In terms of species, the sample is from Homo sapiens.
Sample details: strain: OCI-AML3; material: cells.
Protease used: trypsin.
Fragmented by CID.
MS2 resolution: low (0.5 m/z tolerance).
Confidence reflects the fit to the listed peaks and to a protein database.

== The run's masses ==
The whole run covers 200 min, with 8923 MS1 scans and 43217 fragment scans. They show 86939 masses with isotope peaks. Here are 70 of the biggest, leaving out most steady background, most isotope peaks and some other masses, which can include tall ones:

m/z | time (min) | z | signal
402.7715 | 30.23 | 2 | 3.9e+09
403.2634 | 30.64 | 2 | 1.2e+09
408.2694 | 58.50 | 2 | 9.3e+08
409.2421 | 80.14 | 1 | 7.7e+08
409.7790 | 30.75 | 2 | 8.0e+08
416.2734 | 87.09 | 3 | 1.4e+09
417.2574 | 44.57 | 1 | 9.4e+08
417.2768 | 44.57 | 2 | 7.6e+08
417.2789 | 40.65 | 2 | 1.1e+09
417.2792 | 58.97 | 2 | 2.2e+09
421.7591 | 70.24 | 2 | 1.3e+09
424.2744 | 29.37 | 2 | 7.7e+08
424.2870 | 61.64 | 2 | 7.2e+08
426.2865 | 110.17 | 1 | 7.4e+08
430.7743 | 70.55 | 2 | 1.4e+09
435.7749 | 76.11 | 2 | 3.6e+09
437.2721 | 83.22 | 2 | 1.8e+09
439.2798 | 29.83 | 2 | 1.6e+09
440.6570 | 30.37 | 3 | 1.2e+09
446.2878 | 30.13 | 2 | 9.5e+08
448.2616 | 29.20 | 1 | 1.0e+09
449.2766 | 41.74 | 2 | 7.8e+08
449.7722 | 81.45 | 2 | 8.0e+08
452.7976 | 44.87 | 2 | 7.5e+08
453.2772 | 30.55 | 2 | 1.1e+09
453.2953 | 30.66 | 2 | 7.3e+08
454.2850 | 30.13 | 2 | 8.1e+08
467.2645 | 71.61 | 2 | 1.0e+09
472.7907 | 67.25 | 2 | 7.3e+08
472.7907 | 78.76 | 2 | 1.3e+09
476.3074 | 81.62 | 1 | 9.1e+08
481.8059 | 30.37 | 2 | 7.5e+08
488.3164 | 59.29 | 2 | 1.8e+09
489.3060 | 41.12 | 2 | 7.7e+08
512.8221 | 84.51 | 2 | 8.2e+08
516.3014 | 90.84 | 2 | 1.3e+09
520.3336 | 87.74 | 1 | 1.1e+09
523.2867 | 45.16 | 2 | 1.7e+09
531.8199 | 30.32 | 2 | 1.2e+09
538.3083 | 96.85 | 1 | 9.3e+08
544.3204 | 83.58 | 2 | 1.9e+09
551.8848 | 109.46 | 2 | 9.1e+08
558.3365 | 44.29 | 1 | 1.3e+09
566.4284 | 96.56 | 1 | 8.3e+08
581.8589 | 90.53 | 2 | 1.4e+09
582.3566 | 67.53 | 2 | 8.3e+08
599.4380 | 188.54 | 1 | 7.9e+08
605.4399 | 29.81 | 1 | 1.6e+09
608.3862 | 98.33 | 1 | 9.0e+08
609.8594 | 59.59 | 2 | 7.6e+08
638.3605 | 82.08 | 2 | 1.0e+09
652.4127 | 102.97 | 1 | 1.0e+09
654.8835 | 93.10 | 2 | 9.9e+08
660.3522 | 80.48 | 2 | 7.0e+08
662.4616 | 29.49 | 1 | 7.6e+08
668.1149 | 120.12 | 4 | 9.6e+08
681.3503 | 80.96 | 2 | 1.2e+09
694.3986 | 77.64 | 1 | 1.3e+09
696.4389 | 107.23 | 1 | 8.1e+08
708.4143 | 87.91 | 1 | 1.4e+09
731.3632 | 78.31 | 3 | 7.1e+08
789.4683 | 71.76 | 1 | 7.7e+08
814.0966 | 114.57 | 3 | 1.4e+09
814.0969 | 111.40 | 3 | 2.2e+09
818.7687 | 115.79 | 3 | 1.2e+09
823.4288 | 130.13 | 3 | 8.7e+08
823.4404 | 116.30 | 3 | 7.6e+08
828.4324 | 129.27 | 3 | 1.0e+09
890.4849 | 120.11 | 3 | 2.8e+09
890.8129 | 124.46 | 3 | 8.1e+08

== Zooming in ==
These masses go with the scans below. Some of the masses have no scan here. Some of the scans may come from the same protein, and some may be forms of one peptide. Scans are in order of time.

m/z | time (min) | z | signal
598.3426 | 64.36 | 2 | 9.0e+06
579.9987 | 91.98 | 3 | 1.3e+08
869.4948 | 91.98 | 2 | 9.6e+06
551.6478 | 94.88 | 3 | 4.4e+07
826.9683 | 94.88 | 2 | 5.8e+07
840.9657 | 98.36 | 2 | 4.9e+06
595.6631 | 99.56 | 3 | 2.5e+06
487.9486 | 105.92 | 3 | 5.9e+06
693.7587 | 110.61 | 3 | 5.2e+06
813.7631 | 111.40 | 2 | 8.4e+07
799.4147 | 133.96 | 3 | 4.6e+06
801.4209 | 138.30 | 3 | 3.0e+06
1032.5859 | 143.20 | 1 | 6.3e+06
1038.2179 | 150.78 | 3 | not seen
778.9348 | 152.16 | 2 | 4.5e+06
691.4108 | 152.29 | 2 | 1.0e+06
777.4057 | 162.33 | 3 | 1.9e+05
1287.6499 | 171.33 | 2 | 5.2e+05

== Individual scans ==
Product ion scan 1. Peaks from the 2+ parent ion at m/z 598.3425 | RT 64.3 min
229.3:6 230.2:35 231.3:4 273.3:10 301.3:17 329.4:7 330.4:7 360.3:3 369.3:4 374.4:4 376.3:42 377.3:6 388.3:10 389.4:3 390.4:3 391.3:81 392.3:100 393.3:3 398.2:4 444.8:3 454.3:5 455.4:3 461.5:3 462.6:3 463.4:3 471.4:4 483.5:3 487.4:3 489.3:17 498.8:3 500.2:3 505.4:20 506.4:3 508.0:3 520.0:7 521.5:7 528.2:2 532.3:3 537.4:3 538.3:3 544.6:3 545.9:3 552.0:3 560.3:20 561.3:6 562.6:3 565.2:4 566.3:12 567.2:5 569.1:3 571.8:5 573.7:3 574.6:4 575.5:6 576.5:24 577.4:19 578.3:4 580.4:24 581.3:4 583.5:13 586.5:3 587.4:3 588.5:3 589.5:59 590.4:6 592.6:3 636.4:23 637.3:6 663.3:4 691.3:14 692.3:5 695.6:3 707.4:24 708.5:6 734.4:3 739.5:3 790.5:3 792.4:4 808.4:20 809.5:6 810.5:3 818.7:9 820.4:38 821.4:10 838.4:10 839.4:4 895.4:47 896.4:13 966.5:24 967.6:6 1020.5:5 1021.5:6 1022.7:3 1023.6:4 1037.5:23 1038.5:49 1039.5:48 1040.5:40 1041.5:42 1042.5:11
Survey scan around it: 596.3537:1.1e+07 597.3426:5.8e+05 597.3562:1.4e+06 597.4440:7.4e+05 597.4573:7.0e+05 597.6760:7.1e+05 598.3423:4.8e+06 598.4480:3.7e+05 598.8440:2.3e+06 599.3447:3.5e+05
Sequence: [TMT6plex]-ASGDM[Oxidation]LK[TMT6plex], very high
Peak annotations: 376.3 -> y1; 489.3 -> y2; 636.4 -> y3; 808.4 -> y5; 895.4 -> y6; 301.3 -> b1; 388.3 -> b2; 560.3 -> b4; 707.4 -> b5; 820.4 -> b6; 471.4 -> y2-H2O; 734.4 -> y4-NH3; 790.5 -> y5-H2O; 273.3 -> a1; 360.3 -> a2; 589.5 -> p-H2O^2; 377.3 -> y1 iso1; 389.4 -> b2 iso1; 561.3 -> b4 iso1; 637.3 -> y3 iso1; 708.5 -> b5 iso1; 809.5 -> y5 iso1; 821.4 -> b6 iso1; 896.4 -> y6 iso1

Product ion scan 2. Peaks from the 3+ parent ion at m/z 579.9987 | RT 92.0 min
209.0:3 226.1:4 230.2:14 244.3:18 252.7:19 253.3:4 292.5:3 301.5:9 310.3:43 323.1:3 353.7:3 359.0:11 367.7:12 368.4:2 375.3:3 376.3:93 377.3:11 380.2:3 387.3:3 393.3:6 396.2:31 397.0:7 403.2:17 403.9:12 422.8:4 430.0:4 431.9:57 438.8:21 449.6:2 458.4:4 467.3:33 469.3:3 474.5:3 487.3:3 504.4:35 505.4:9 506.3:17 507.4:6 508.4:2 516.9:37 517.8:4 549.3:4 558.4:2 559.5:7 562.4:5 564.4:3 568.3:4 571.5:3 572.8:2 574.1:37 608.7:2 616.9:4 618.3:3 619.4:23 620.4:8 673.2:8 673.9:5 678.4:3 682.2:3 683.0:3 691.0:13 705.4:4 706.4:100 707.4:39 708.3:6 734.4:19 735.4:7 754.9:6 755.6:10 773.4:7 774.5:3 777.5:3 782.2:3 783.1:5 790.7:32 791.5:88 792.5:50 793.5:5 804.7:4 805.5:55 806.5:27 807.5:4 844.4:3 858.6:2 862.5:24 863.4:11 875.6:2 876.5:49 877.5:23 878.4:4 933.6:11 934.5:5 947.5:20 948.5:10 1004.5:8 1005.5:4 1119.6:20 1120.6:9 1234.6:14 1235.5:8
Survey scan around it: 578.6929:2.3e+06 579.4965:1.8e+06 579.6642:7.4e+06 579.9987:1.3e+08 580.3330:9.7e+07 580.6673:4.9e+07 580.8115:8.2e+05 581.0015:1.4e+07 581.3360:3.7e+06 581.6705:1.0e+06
Sequence: [TMT6plex]-QEFTGVGATLEK[TMT6plex], high
Peak annotations: 376.3 -> y1; 790.7 -> y5; 691.0 -> y11^2; 673.2 -> b11-H2O^2; 244.3 -> b2^2 or y2-H2O^2; 574.1 -> p-H2O^3; 377.3 -> y1 iso1

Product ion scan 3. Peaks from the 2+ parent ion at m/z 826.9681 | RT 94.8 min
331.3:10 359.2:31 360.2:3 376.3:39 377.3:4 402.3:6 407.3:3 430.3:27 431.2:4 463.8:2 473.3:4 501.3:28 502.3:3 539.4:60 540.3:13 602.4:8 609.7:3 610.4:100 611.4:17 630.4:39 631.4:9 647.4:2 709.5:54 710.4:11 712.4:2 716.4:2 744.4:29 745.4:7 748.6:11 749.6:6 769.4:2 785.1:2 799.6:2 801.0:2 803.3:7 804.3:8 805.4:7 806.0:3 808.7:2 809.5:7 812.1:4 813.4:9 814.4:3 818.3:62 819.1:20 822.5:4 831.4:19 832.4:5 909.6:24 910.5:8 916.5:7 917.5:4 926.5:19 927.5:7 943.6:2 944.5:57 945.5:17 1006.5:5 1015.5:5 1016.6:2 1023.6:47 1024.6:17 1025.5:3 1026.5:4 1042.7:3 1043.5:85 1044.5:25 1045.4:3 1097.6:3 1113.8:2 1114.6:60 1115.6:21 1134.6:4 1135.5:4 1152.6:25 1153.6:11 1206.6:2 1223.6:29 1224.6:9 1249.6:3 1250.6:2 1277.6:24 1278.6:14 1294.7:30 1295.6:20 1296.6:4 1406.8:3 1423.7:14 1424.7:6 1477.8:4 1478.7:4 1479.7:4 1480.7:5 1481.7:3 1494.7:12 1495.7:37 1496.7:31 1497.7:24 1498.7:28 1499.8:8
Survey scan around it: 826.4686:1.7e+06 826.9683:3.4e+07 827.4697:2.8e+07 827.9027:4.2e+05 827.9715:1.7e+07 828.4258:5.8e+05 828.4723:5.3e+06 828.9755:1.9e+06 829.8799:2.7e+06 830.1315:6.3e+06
Sequence: [TMT6plex]-EAAENSLVAYK[TMT6plex], very high
Peak annotations: 376.3 -> y1; 539.4 -> y2; 610.4 -> y3; 709.5 -> y4; 822.5 -> y5; 909.6 -> y6; 1023.6 -> y7; 1152.6 -> y8; 1223.6 -> y9; 1294.7 -> y10; 359.2 -> b1; 430.3 -> b2; 501.3 -> b3; 630.4 -> b4; 744.4 -> b5; 831.4 -> b6; 944.5 -> b7; 1043.5 -> b8; 1114.6 -> b9; 1277.6 -> b10; 1006.5 -> y7-NH3; 1134.6 -> y8-H2O; 1206.6 -> y9-NH3; 813.4 -> b6-H2O; 926.5 -> b7-H2O; 1026.5 -> b8-NH3; 1097.6 -> b9-NH3; 331.3 -> a1; 402.3 -> a2; 473.3 -> a3; 602.4 -> a4; 716.4 -> a5; 916.5 -> a7; 1015.5 -> a8; 818.3 -> p-H2O^2; 360.2 -> b1 iso1; 377.3 -> y1 iso1; 431.2 -> b2 iso1; 502.3 -> b3 iso1; 540.3 -> y2 iso1; 611.4 -> y3 iso1; 631.4 -> b4 iso1; 710.4 -> y4 iso1; 745.4 -> b5 iso1; 832.4 -> b6 iso1; 910.5 -> y6 iso1; 945.5 -> b7 iso1; 1024.6 -> y7 iso1; 1044.5 -> b8 iso1; 1115.6 -> b9 iso1; 1153.6 -> y8 iso1; 1224.6 -> y9 iso1; 1278.6 -> b10 iso1; 1295.6 -> y10 iso1

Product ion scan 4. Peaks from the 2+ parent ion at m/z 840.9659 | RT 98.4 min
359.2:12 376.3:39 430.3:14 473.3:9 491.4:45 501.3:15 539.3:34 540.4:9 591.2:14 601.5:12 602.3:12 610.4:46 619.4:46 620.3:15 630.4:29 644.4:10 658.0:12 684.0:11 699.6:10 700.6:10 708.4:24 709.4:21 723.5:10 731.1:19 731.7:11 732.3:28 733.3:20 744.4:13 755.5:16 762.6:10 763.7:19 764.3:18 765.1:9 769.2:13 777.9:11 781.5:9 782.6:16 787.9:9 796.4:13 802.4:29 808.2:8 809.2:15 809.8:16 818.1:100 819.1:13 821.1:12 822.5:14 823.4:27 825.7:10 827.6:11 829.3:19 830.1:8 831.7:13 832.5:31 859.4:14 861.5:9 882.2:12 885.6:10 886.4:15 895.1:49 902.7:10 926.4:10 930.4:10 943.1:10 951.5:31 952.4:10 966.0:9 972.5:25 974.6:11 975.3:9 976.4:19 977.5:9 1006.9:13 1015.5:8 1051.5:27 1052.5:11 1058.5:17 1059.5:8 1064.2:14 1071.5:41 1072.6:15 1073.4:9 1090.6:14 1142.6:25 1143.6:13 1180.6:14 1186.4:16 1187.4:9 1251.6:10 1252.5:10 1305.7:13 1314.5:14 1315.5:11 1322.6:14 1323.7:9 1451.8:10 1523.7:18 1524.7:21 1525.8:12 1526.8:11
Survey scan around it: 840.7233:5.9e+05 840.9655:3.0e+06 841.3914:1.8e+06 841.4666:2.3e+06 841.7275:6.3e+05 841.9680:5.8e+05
Against scan 3, the neutral mass is about 28.00 Da heavier. Recurring here: scan 3's b3, b4, b5, y1, y2, y3, y4 and y5. Moved by the same mass: that scan's b6 to 859.4, b7 to 972.5, b8 to 1071.5, b9 to 1142.6, y7 to 1051.5.
Sequence: [TMT6plex]-EAAENS[Formyl]LVAYK[TMT6plex], high
Peak annotations: 376.3 -> y1; 539.3 -> y2; 610.4 -> y3; 709.4 -> y4; 822.5 -> y5; 1051.5 -> y7; 1180.6 -> y8; 1251.6 -> y9; 1322.6 -> y10; 430.3 -> b2; 501.3 -> b3; 630.4 -> b4; 744.4 -> b5; 859.4 -> b6; 972.5 -> b7; 1071.5 -> b8; 1142.6 -> b9; 473.3 -> a3; 602.3 -> a4; 359.2 -> b1 or y1-NH3; 1305.7 -> b10 or y10-NH3; 540.4 -> y2 iso1; 1052.5 -> y7 iso1; 1072.6 -> b8 iso1; 1143.6 -> b9 iso1; 1323.7 -> y10 iso1

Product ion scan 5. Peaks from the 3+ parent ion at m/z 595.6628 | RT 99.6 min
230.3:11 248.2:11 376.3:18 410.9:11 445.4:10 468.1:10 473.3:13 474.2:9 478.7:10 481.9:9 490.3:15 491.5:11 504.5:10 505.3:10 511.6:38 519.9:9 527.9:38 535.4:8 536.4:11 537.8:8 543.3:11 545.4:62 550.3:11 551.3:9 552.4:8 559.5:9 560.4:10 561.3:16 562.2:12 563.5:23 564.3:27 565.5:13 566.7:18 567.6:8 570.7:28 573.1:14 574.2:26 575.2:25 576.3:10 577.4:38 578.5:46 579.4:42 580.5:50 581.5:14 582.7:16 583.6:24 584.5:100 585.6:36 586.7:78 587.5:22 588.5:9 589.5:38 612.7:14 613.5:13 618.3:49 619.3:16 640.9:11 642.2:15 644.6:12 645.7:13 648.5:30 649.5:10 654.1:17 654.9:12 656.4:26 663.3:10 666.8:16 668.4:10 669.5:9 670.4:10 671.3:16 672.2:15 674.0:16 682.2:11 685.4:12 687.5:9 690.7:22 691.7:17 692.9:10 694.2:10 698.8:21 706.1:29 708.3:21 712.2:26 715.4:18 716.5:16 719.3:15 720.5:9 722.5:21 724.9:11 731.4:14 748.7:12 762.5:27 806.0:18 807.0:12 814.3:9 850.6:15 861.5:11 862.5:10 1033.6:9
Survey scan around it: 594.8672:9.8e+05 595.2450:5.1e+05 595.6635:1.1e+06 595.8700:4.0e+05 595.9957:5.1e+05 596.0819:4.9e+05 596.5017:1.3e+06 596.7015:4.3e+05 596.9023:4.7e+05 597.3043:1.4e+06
Sequence: [TMT6plex]-HALSVTSELGADISR, very high
Peak annotations: 490.3 -> y4; 561.3 -> y5; 618.3 -> y6; 731.4 -> y7; 527.9 -> b8^2; 584.5 -> b9^2; 648.5 -> b11^2; 706.1 -> b12^2; 762.5 -> b13^2; 806.0 -> b14^2; 619.3 -> y6 iso1

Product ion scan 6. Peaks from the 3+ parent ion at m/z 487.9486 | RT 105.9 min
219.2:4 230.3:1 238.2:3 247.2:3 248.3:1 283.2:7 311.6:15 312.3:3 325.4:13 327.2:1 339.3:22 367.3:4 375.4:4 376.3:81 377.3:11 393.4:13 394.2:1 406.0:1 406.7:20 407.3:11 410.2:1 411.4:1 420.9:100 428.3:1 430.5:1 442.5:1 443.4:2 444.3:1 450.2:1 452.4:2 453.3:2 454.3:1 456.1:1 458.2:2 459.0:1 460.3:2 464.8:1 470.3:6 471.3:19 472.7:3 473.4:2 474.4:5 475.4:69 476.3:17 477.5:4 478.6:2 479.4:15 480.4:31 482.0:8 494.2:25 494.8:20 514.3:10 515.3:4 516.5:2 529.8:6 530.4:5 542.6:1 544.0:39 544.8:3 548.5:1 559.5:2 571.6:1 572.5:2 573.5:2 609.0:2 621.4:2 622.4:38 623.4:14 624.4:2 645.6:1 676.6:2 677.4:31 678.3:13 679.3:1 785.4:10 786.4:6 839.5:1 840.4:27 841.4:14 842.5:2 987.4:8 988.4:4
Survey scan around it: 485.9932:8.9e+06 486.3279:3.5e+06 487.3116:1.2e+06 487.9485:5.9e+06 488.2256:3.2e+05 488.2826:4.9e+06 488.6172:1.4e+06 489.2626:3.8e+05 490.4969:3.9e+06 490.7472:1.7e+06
Sequence: [TMT6plex]-HFYYFVK[TMT6plex], very high
Peak annotations: 376.3 -> y1; 475.4 -> y2; 238.2 -> y2^2; 622.4 -> y3; 785.4 -> y4; 393.4 -> y4^2; 367.3 -> b1; 514.3 -> b2; 677.4 -> b3; 840.4 -> b4; 420.9 -> b4^2; 987.4 -> b5; 494.2 -> b5^2; 544.0 -> b6^2; 339.3 -> b3^2 or a1; 482.0 -> p-H2O^3; 377.3 -> y1 iso1; 476.3 -> y2 iso1; 515.3 -> b2 iso1; 623.4 -> y3 iso1; 678.3 -> b3 iso1; 786.4 -> y4 iso1; 841.4 -> b4 iso1; 988.4 -> b5 iso1

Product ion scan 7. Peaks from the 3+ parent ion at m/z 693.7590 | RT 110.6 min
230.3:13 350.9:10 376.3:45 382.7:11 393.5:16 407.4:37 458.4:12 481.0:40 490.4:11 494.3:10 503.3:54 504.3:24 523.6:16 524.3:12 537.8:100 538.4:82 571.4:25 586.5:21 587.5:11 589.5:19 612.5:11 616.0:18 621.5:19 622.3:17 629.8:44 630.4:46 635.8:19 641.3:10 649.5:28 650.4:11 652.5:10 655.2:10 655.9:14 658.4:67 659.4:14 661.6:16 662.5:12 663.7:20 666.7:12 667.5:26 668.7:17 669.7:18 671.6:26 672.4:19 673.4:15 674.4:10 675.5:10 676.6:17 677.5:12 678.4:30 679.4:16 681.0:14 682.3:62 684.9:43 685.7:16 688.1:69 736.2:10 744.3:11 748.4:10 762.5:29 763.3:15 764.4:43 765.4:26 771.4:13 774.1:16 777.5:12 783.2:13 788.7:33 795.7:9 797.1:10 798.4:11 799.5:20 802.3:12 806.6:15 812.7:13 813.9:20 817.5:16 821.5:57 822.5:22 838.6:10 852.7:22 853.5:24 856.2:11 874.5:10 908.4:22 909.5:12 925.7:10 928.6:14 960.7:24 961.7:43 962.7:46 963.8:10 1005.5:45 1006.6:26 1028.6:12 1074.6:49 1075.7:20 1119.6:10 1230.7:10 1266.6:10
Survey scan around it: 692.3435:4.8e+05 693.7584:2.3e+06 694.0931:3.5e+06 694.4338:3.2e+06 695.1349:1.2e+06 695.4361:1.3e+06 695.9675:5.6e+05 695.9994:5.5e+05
Sequence: [TMT6plex]-K[TMT6plex]LLFNPSGPYQK[TMT6plex], very high
Peak annotations: 376.3 -> y1; 504.3 -> y2; 667.5 -> y3; 764.4 -> y4; 821.5 -> y5; 908.4 -> y6; 1005.5 -> y7; 503.3 -> y7^2; 1119.6 -> y8; 1266.6 -> y9; 350.9 -> b2^2; 407.4 -> b3^2; 960.7 -> b4; 481.0 -> b4^2; 1074.6 -> b5; 537.8 -> b5^2; 586.5 -> b6^2; 629.8 -> b7^2; 658.4 -> b8^2; 788.7 -> b10^2; 852.7 -> b11^2; 765.4 -> y4 iso1; 822.5 -> y5 iso1; 909.5 -> y6 iso1; 1006.6 -> y7 iso1; 1075.7 -> b5 iso1

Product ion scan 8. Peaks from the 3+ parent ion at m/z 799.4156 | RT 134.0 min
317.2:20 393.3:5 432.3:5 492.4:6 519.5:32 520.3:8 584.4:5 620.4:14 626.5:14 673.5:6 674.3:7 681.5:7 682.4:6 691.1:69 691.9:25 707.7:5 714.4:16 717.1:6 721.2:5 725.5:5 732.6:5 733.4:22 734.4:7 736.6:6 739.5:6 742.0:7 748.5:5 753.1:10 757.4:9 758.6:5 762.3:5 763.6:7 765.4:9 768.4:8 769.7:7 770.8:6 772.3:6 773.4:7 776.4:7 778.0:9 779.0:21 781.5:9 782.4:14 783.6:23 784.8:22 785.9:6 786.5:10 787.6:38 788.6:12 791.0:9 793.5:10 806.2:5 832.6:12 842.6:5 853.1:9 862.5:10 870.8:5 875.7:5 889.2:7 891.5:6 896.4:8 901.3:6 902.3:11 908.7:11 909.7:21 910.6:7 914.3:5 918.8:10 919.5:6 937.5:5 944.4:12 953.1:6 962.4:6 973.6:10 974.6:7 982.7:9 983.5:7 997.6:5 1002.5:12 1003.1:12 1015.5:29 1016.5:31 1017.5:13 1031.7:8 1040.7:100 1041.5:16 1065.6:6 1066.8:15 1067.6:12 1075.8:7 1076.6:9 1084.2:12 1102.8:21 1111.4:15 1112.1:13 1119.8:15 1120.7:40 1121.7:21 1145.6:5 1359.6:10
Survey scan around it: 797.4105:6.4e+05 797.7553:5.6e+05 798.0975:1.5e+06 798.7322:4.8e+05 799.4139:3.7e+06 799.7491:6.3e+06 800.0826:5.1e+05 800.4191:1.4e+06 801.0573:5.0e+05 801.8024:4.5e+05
Sequence: [TMT6plex]-YVQLPADEVDTQLLQDAAR plus a sodium ion in place of a proton (+21.982 Da), site not determined, high
Peak annotations: 317.2 -> y3; 432.3 -> y4; 673.5 -> y6; 786.5 -> y7; 1015.5 -> y9; 626.5 -> y11^2; 691.1 -> y12^2; 748.5 -> y13^2; 832.6 -> y15^2; 953.1 -> y17^2; 1002.5 -> y18^2; 393.3 -> b1; 492.4 -> b2; 620.4 -> b3; 733.4 -> b4; 1016.5 -> b7; 1145.6 -> b8; 742.0 -> b11^2; 862.5 -> b13^2; 1040.7 -> b16^2; 768.4 -> y7-H2O; 1031.7 -> b16-H2O^2; 1102.8 -> b18-H2O^2; 793.5 -> p-H2O^3; 734.4 -> b4 iso1; 1017.5 -> b7 iso1

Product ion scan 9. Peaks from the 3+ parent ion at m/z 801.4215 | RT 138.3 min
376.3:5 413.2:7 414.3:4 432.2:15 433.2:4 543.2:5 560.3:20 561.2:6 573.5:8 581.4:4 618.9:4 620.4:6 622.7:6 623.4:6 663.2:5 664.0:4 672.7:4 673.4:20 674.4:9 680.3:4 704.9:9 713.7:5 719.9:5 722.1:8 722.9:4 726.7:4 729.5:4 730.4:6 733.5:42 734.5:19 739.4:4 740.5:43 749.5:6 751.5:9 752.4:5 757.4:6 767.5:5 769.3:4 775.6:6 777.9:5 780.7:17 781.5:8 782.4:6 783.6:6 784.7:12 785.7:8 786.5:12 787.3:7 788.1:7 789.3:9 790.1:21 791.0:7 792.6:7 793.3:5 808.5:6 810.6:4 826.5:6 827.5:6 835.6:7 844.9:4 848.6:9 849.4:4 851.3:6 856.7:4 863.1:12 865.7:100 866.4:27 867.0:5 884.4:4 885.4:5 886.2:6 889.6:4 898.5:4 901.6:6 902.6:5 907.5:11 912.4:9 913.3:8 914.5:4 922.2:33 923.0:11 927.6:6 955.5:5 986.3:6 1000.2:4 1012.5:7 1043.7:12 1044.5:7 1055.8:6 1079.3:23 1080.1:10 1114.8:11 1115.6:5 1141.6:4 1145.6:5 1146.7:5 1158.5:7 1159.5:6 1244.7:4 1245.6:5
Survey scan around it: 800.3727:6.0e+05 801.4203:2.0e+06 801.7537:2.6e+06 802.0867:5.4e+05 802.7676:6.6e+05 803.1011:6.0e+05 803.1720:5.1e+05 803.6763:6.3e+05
Relative to scan 8, this peptide measures about 6.02 Da heavier. Shared peaks include scan 8's b3, b4, b8, y4, y6 and y7. Moved by the same mass, divided by the ion's charge: scan 8's b13^2 to 865.7, y13^2 to 751.5.
Sequence: [TMT6plex]-YVQLPADEVDT[Formyl]QLLQDAAR, high
Peak annotations: 432.2 -> y4; 560.3 -> y5; 673.4 -> y6; 786.5 -> y7; 751.5 -> y13^2; 620.4 -> b3; 733.5 -> b4; 901.6 -> b6; 1145.6 -> b8; 573.5 -> b8^2; 1244.7 -> b9; 865.7 -> b13^2; 922.2 -> b14^2; 1079.3 -> b17^2; 1114.8 -> b18^2; 1043.7 -> b16^2 or y9; 433.2 -> y4 iso1; 561.2 -> y5 iso1; 674.4 -> y6 iso1; 734.5 -> b4 iso1

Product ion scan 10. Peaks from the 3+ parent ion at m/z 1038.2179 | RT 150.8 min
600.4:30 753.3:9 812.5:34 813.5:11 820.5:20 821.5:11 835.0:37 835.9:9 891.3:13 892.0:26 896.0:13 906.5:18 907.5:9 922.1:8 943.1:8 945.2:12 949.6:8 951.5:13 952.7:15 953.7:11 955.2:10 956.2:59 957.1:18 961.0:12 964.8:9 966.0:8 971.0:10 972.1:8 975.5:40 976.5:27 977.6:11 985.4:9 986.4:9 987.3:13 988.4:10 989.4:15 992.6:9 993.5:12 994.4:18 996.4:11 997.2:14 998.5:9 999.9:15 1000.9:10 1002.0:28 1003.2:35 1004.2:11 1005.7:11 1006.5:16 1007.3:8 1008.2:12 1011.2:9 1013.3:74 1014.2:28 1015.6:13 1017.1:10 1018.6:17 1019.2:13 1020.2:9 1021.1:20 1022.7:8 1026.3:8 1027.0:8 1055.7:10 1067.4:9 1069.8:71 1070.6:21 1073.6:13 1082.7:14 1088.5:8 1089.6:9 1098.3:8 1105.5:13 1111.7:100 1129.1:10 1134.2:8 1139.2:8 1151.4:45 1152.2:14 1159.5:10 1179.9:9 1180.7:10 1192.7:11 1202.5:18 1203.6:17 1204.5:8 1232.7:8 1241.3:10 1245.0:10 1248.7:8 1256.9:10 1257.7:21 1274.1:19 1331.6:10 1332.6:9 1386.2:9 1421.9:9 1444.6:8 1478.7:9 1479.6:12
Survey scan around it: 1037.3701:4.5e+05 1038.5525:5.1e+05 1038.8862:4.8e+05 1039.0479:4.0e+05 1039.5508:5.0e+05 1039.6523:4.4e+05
Sequence: [TMT6plex]-LQC[Carbamidomethyl]K[TMT6plex]PFSWYLENIYPDSQIPR, very high
Peak annotations: 600.4 -> y5; 812.5 -> y7; 975.5 -> y8; 1088.5 -> y9; 1202.5 -> y10; 1331.6 -> y11; 1444.6 -> y12; 1232.7 -> b6; 835.0 -> b9^2; 956.2 -> b11^2; 1013.3 -> b12^2; 1069.8 -> b13^2; 1151.4 -> b14^2; 813.5 -> y7 iso1; 976.5 -> y8 iso1; 1203.6 -> y10 iso1; 1332.6 -> y11 iso1

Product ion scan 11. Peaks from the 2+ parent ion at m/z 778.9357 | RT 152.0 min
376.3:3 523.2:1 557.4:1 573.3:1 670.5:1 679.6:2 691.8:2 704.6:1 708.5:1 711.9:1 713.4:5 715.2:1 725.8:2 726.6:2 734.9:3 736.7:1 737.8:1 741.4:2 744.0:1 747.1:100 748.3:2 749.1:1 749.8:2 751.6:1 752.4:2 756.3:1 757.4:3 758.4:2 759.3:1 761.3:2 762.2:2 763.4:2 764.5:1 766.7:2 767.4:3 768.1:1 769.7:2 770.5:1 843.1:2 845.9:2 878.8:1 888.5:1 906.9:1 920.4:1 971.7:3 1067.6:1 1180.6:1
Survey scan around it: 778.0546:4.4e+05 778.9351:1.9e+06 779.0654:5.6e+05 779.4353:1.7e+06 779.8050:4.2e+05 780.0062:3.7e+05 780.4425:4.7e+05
Sequence: [TMT6plex]-M[Oxidation]LFYSFFK[TMT6plex], high
Peak annotations: 376.3 -> y1; 757.4 -> y4; 758.4 -> y4 iso1

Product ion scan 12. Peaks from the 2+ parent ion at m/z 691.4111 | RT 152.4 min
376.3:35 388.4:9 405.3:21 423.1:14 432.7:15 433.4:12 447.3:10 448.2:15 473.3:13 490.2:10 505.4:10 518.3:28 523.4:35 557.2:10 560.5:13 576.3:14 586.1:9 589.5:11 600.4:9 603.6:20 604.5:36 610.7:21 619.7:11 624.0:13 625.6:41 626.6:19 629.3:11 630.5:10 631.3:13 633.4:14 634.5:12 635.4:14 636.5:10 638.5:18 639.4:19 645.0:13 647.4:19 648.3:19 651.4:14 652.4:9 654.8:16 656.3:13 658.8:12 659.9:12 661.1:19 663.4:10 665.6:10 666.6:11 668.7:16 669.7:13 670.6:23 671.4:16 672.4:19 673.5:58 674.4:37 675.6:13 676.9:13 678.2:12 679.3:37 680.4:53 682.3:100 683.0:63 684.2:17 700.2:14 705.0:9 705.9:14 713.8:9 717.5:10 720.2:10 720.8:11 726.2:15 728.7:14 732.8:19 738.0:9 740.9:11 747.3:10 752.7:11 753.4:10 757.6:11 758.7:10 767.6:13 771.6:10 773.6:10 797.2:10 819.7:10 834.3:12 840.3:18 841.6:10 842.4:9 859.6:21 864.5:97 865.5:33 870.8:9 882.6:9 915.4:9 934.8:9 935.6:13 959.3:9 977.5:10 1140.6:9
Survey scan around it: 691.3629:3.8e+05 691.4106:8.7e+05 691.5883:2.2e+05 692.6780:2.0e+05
Sequence: QLYLPMLFK[TMT6plex], very high
Peak annotations: 376.3 -> y1; 523.4 -> y2; 636.5 -> y3; 767.6 -> y4; 864.5 -> y5; 977.5 -> y6; 405.3 -> b3; 518.3 -> b4; 505.4 -> y2-H2O; 682.3 -> p-H2O^2; 865.5 -> y5 iso1

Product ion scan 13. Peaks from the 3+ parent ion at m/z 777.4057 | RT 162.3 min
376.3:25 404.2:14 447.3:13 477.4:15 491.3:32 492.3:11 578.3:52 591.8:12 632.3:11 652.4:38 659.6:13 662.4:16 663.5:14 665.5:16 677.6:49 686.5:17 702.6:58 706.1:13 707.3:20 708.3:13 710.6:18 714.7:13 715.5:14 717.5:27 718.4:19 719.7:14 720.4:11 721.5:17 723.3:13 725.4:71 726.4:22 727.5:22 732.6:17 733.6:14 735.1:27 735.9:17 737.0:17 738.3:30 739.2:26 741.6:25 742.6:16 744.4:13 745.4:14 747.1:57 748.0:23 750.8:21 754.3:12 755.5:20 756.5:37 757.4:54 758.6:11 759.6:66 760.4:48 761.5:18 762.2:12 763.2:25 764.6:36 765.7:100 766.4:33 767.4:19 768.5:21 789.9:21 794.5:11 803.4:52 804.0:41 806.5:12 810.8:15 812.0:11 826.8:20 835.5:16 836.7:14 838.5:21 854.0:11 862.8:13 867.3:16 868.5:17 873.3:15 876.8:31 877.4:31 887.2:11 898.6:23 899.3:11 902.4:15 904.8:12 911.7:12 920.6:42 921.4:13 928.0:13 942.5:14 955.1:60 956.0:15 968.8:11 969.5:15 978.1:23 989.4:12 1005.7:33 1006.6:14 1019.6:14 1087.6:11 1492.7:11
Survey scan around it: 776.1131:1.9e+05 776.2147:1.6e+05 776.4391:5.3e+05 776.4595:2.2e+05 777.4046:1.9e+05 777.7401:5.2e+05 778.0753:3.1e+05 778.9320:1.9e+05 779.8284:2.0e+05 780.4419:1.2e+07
Sequence: TTTLNEELGQIEYIFSDK[TMT6plex], very high
Peak annotations: 376.3 -> y1; 491.3 -> y2; 578.3 -> y3; 725.4 -> y4; 838.5 -> y5; 686.5 -> y9^2; 902.4 -> b8; 1087.6 -> b10; 665.5 -> b12^2; 1492.7 -> b13; 747.1 -> b13^2; 803.4 -> b14^2; 877.4 -> b15^2; 920.6 -> b16^2; 978.1 -> b17^2; 492.3 -> y2 iso1; 726.4 -> y4 iso1

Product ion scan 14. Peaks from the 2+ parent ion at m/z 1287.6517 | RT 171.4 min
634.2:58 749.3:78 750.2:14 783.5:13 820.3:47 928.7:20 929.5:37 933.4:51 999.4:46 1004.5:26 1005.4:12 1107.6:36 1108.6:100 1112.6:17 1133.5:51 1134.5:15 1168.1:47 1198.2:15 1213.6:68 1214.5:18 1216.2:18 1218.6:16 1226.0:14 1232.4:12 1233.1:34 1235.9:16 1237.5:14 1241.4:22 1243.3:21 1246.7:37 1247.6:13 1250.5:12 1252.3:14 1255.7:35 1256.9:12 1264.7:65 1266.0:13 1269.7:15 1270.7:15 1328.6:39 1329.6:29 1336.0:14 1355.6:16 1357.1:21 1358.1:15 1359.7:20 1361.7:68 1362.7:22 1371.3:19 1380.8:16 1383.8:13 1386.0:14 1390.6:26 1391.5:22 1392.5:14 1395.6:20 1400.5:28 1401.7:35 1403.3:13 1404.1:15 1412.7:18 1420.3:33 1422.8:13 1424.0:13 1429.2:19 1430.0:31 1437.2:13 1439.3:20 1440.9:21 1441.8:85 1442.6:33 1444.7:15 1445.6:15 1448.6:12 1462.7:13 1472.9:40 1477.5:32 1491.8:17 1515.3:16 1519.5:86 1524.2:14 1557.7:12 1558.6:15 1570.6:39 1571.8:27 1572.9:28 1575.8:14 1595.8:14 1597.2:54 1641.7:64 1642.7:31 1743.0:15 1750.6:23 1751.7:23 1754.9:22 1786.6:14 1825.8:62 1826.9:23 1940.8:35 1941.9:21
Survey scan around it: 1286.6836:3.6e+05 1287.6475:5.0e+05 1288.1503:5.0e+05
Sequence: [TMT6plex]-AAFDDAIAELDTLSEES[Formyl]YK[TMT6plex], moderate; or [TMT6plex]-AAFDDAIAELDTLS[Formyl]EESYK[TMT6plex], very low
Peak annotations (best match): 783.5 -> y4; 999.4 -> y6; 1112.6 -> y7; 1213.6 -> y8; 1328.6 -> y9; 1441.8 -> y10; 1570.6 -> y11; 1641.7 -> y12; 1754.9 -> y13; 1825.8 -> y14; 1940.8 -> y15; 634.2 -> b4; 749.3 -> b5; 820.3 -> b6; 933.4 -> b7; 1004.5 -> b8; 1133.5 -> b9; 1246.7 -> b10; 1361.7 -> b11; 1462.7 -> b12; 1575.8 -> b13; 1444.7 -> b12-H2O; 1557.7 -> b13-H2O; 750.2 -> b5 iso1; 1005.4 -> b8 iso1; 1134.5 -> b9 iso1; 1214.5 -> y8 iso1; 1247.6 -> b10 iso1; 1329.6 -> y9 iso1; 1362.7 -> b11 iso1; 1442.6 -> y10 iso1; 1571.8 -> y11 iso1; 1642.7 -> y12 iso1; 1826.9 -> y14 iso1; 1941.9 -> y15 iso1

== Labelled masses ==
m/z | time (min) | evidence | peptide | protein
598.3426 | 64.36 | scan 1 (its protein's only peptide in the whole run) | [TMT6plex]-ASGDM[Oxidation]LK[TMT6plex] | HEATR5A (rests on one peptide)
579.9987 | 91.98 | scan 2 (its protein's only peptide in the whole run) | [TMT6plex]-QEFTGVGATLEK[TMT6plex] | ENOX1 (rests on one peptide)
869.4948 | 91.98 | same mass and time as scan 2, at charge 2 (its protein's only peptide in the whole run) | [TMT6plex]-QEFTGVGATLEK[TMT6plex] | ENOX1 (rests on one peptide)
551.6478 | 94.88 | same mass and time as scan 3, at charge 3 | [TMT6plex]-EAAENSLVAYK[TMT6plex] | YWHAE
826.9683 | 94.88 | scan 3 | [TMT6plex]-EAAENSLVAYK[TMT6plex] | YWHAE
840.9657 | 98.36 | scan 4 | [TMT6plex]-EAAENS[Formyl]LVAYK[TMT6plex] | YWHAE
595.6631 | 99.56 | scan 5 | [TMT6plex]-HALSVTSELGADISR | ATP8B4
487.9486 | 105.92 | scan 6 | [TMT6plex]-HFYYFVK[TMT6plex] | MOB3A
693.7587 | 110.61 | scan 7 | [TMT6plex]-K[TMT6plex]LLFNPSGPYQK[TMT6plex] | CKLF
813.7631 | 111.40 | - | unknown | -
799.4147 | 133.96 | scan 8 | [TMT6plex]-YVQLPADEVDTQLLQDAAR, carrying a sodium ion in place of a proton (+21.982 Da) at an undetermined site | LSM2
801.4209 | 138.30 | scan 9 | [TMT6plex]-YVQLPADEVDT[Formyl]QLLQDAAR | LSM2
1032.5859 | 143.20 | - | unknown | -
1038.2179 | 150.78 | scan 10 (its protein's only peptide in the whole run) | [TMT6plex]-LQC[Carbamidomethyl]K[TMT6plex]PFSWYLENIYPDSQIPR | GALNT1 (rests on one peptide)
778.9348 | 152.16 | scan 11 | [TMT6plex]-M[Oxidation]LFYSFFK[TMT6plex] | LSM2
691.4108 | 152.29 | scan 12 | QLYLPMLFK[TMT6plex] | XPO1
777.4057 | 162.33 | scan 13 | TTTLNEELGQIEYIFSDK[TMT6plex] | ATP8B4
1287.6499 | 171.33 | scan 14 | [TMT6plex]-AAFDDAIAELDTLSEES[Formyl]YK[TMT6plex] (site uncertain) | YWHAE

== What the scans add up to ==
- Scans 3, 4 and 14: 2 peptides of 14-3-3 protein epsilon (YWHAE, P62258). These scans cover residues 143-153 and 197-215 of its 255 residues.
- Scans 5 and 13: 2 peptides of Probable phospholipid-transporting ATPase IM (ATP8B4, Q8TF62). These scans cover residues 177-191 and 376-393 of its 1192 residues.
- Scans 8, 9 and 11: 2 peptides of U6 snRNA-associated Sm-like protein LSm2 (LSM2, Q9Y333). These scans cover residues 1-8 and 69-87 of its 95 residues.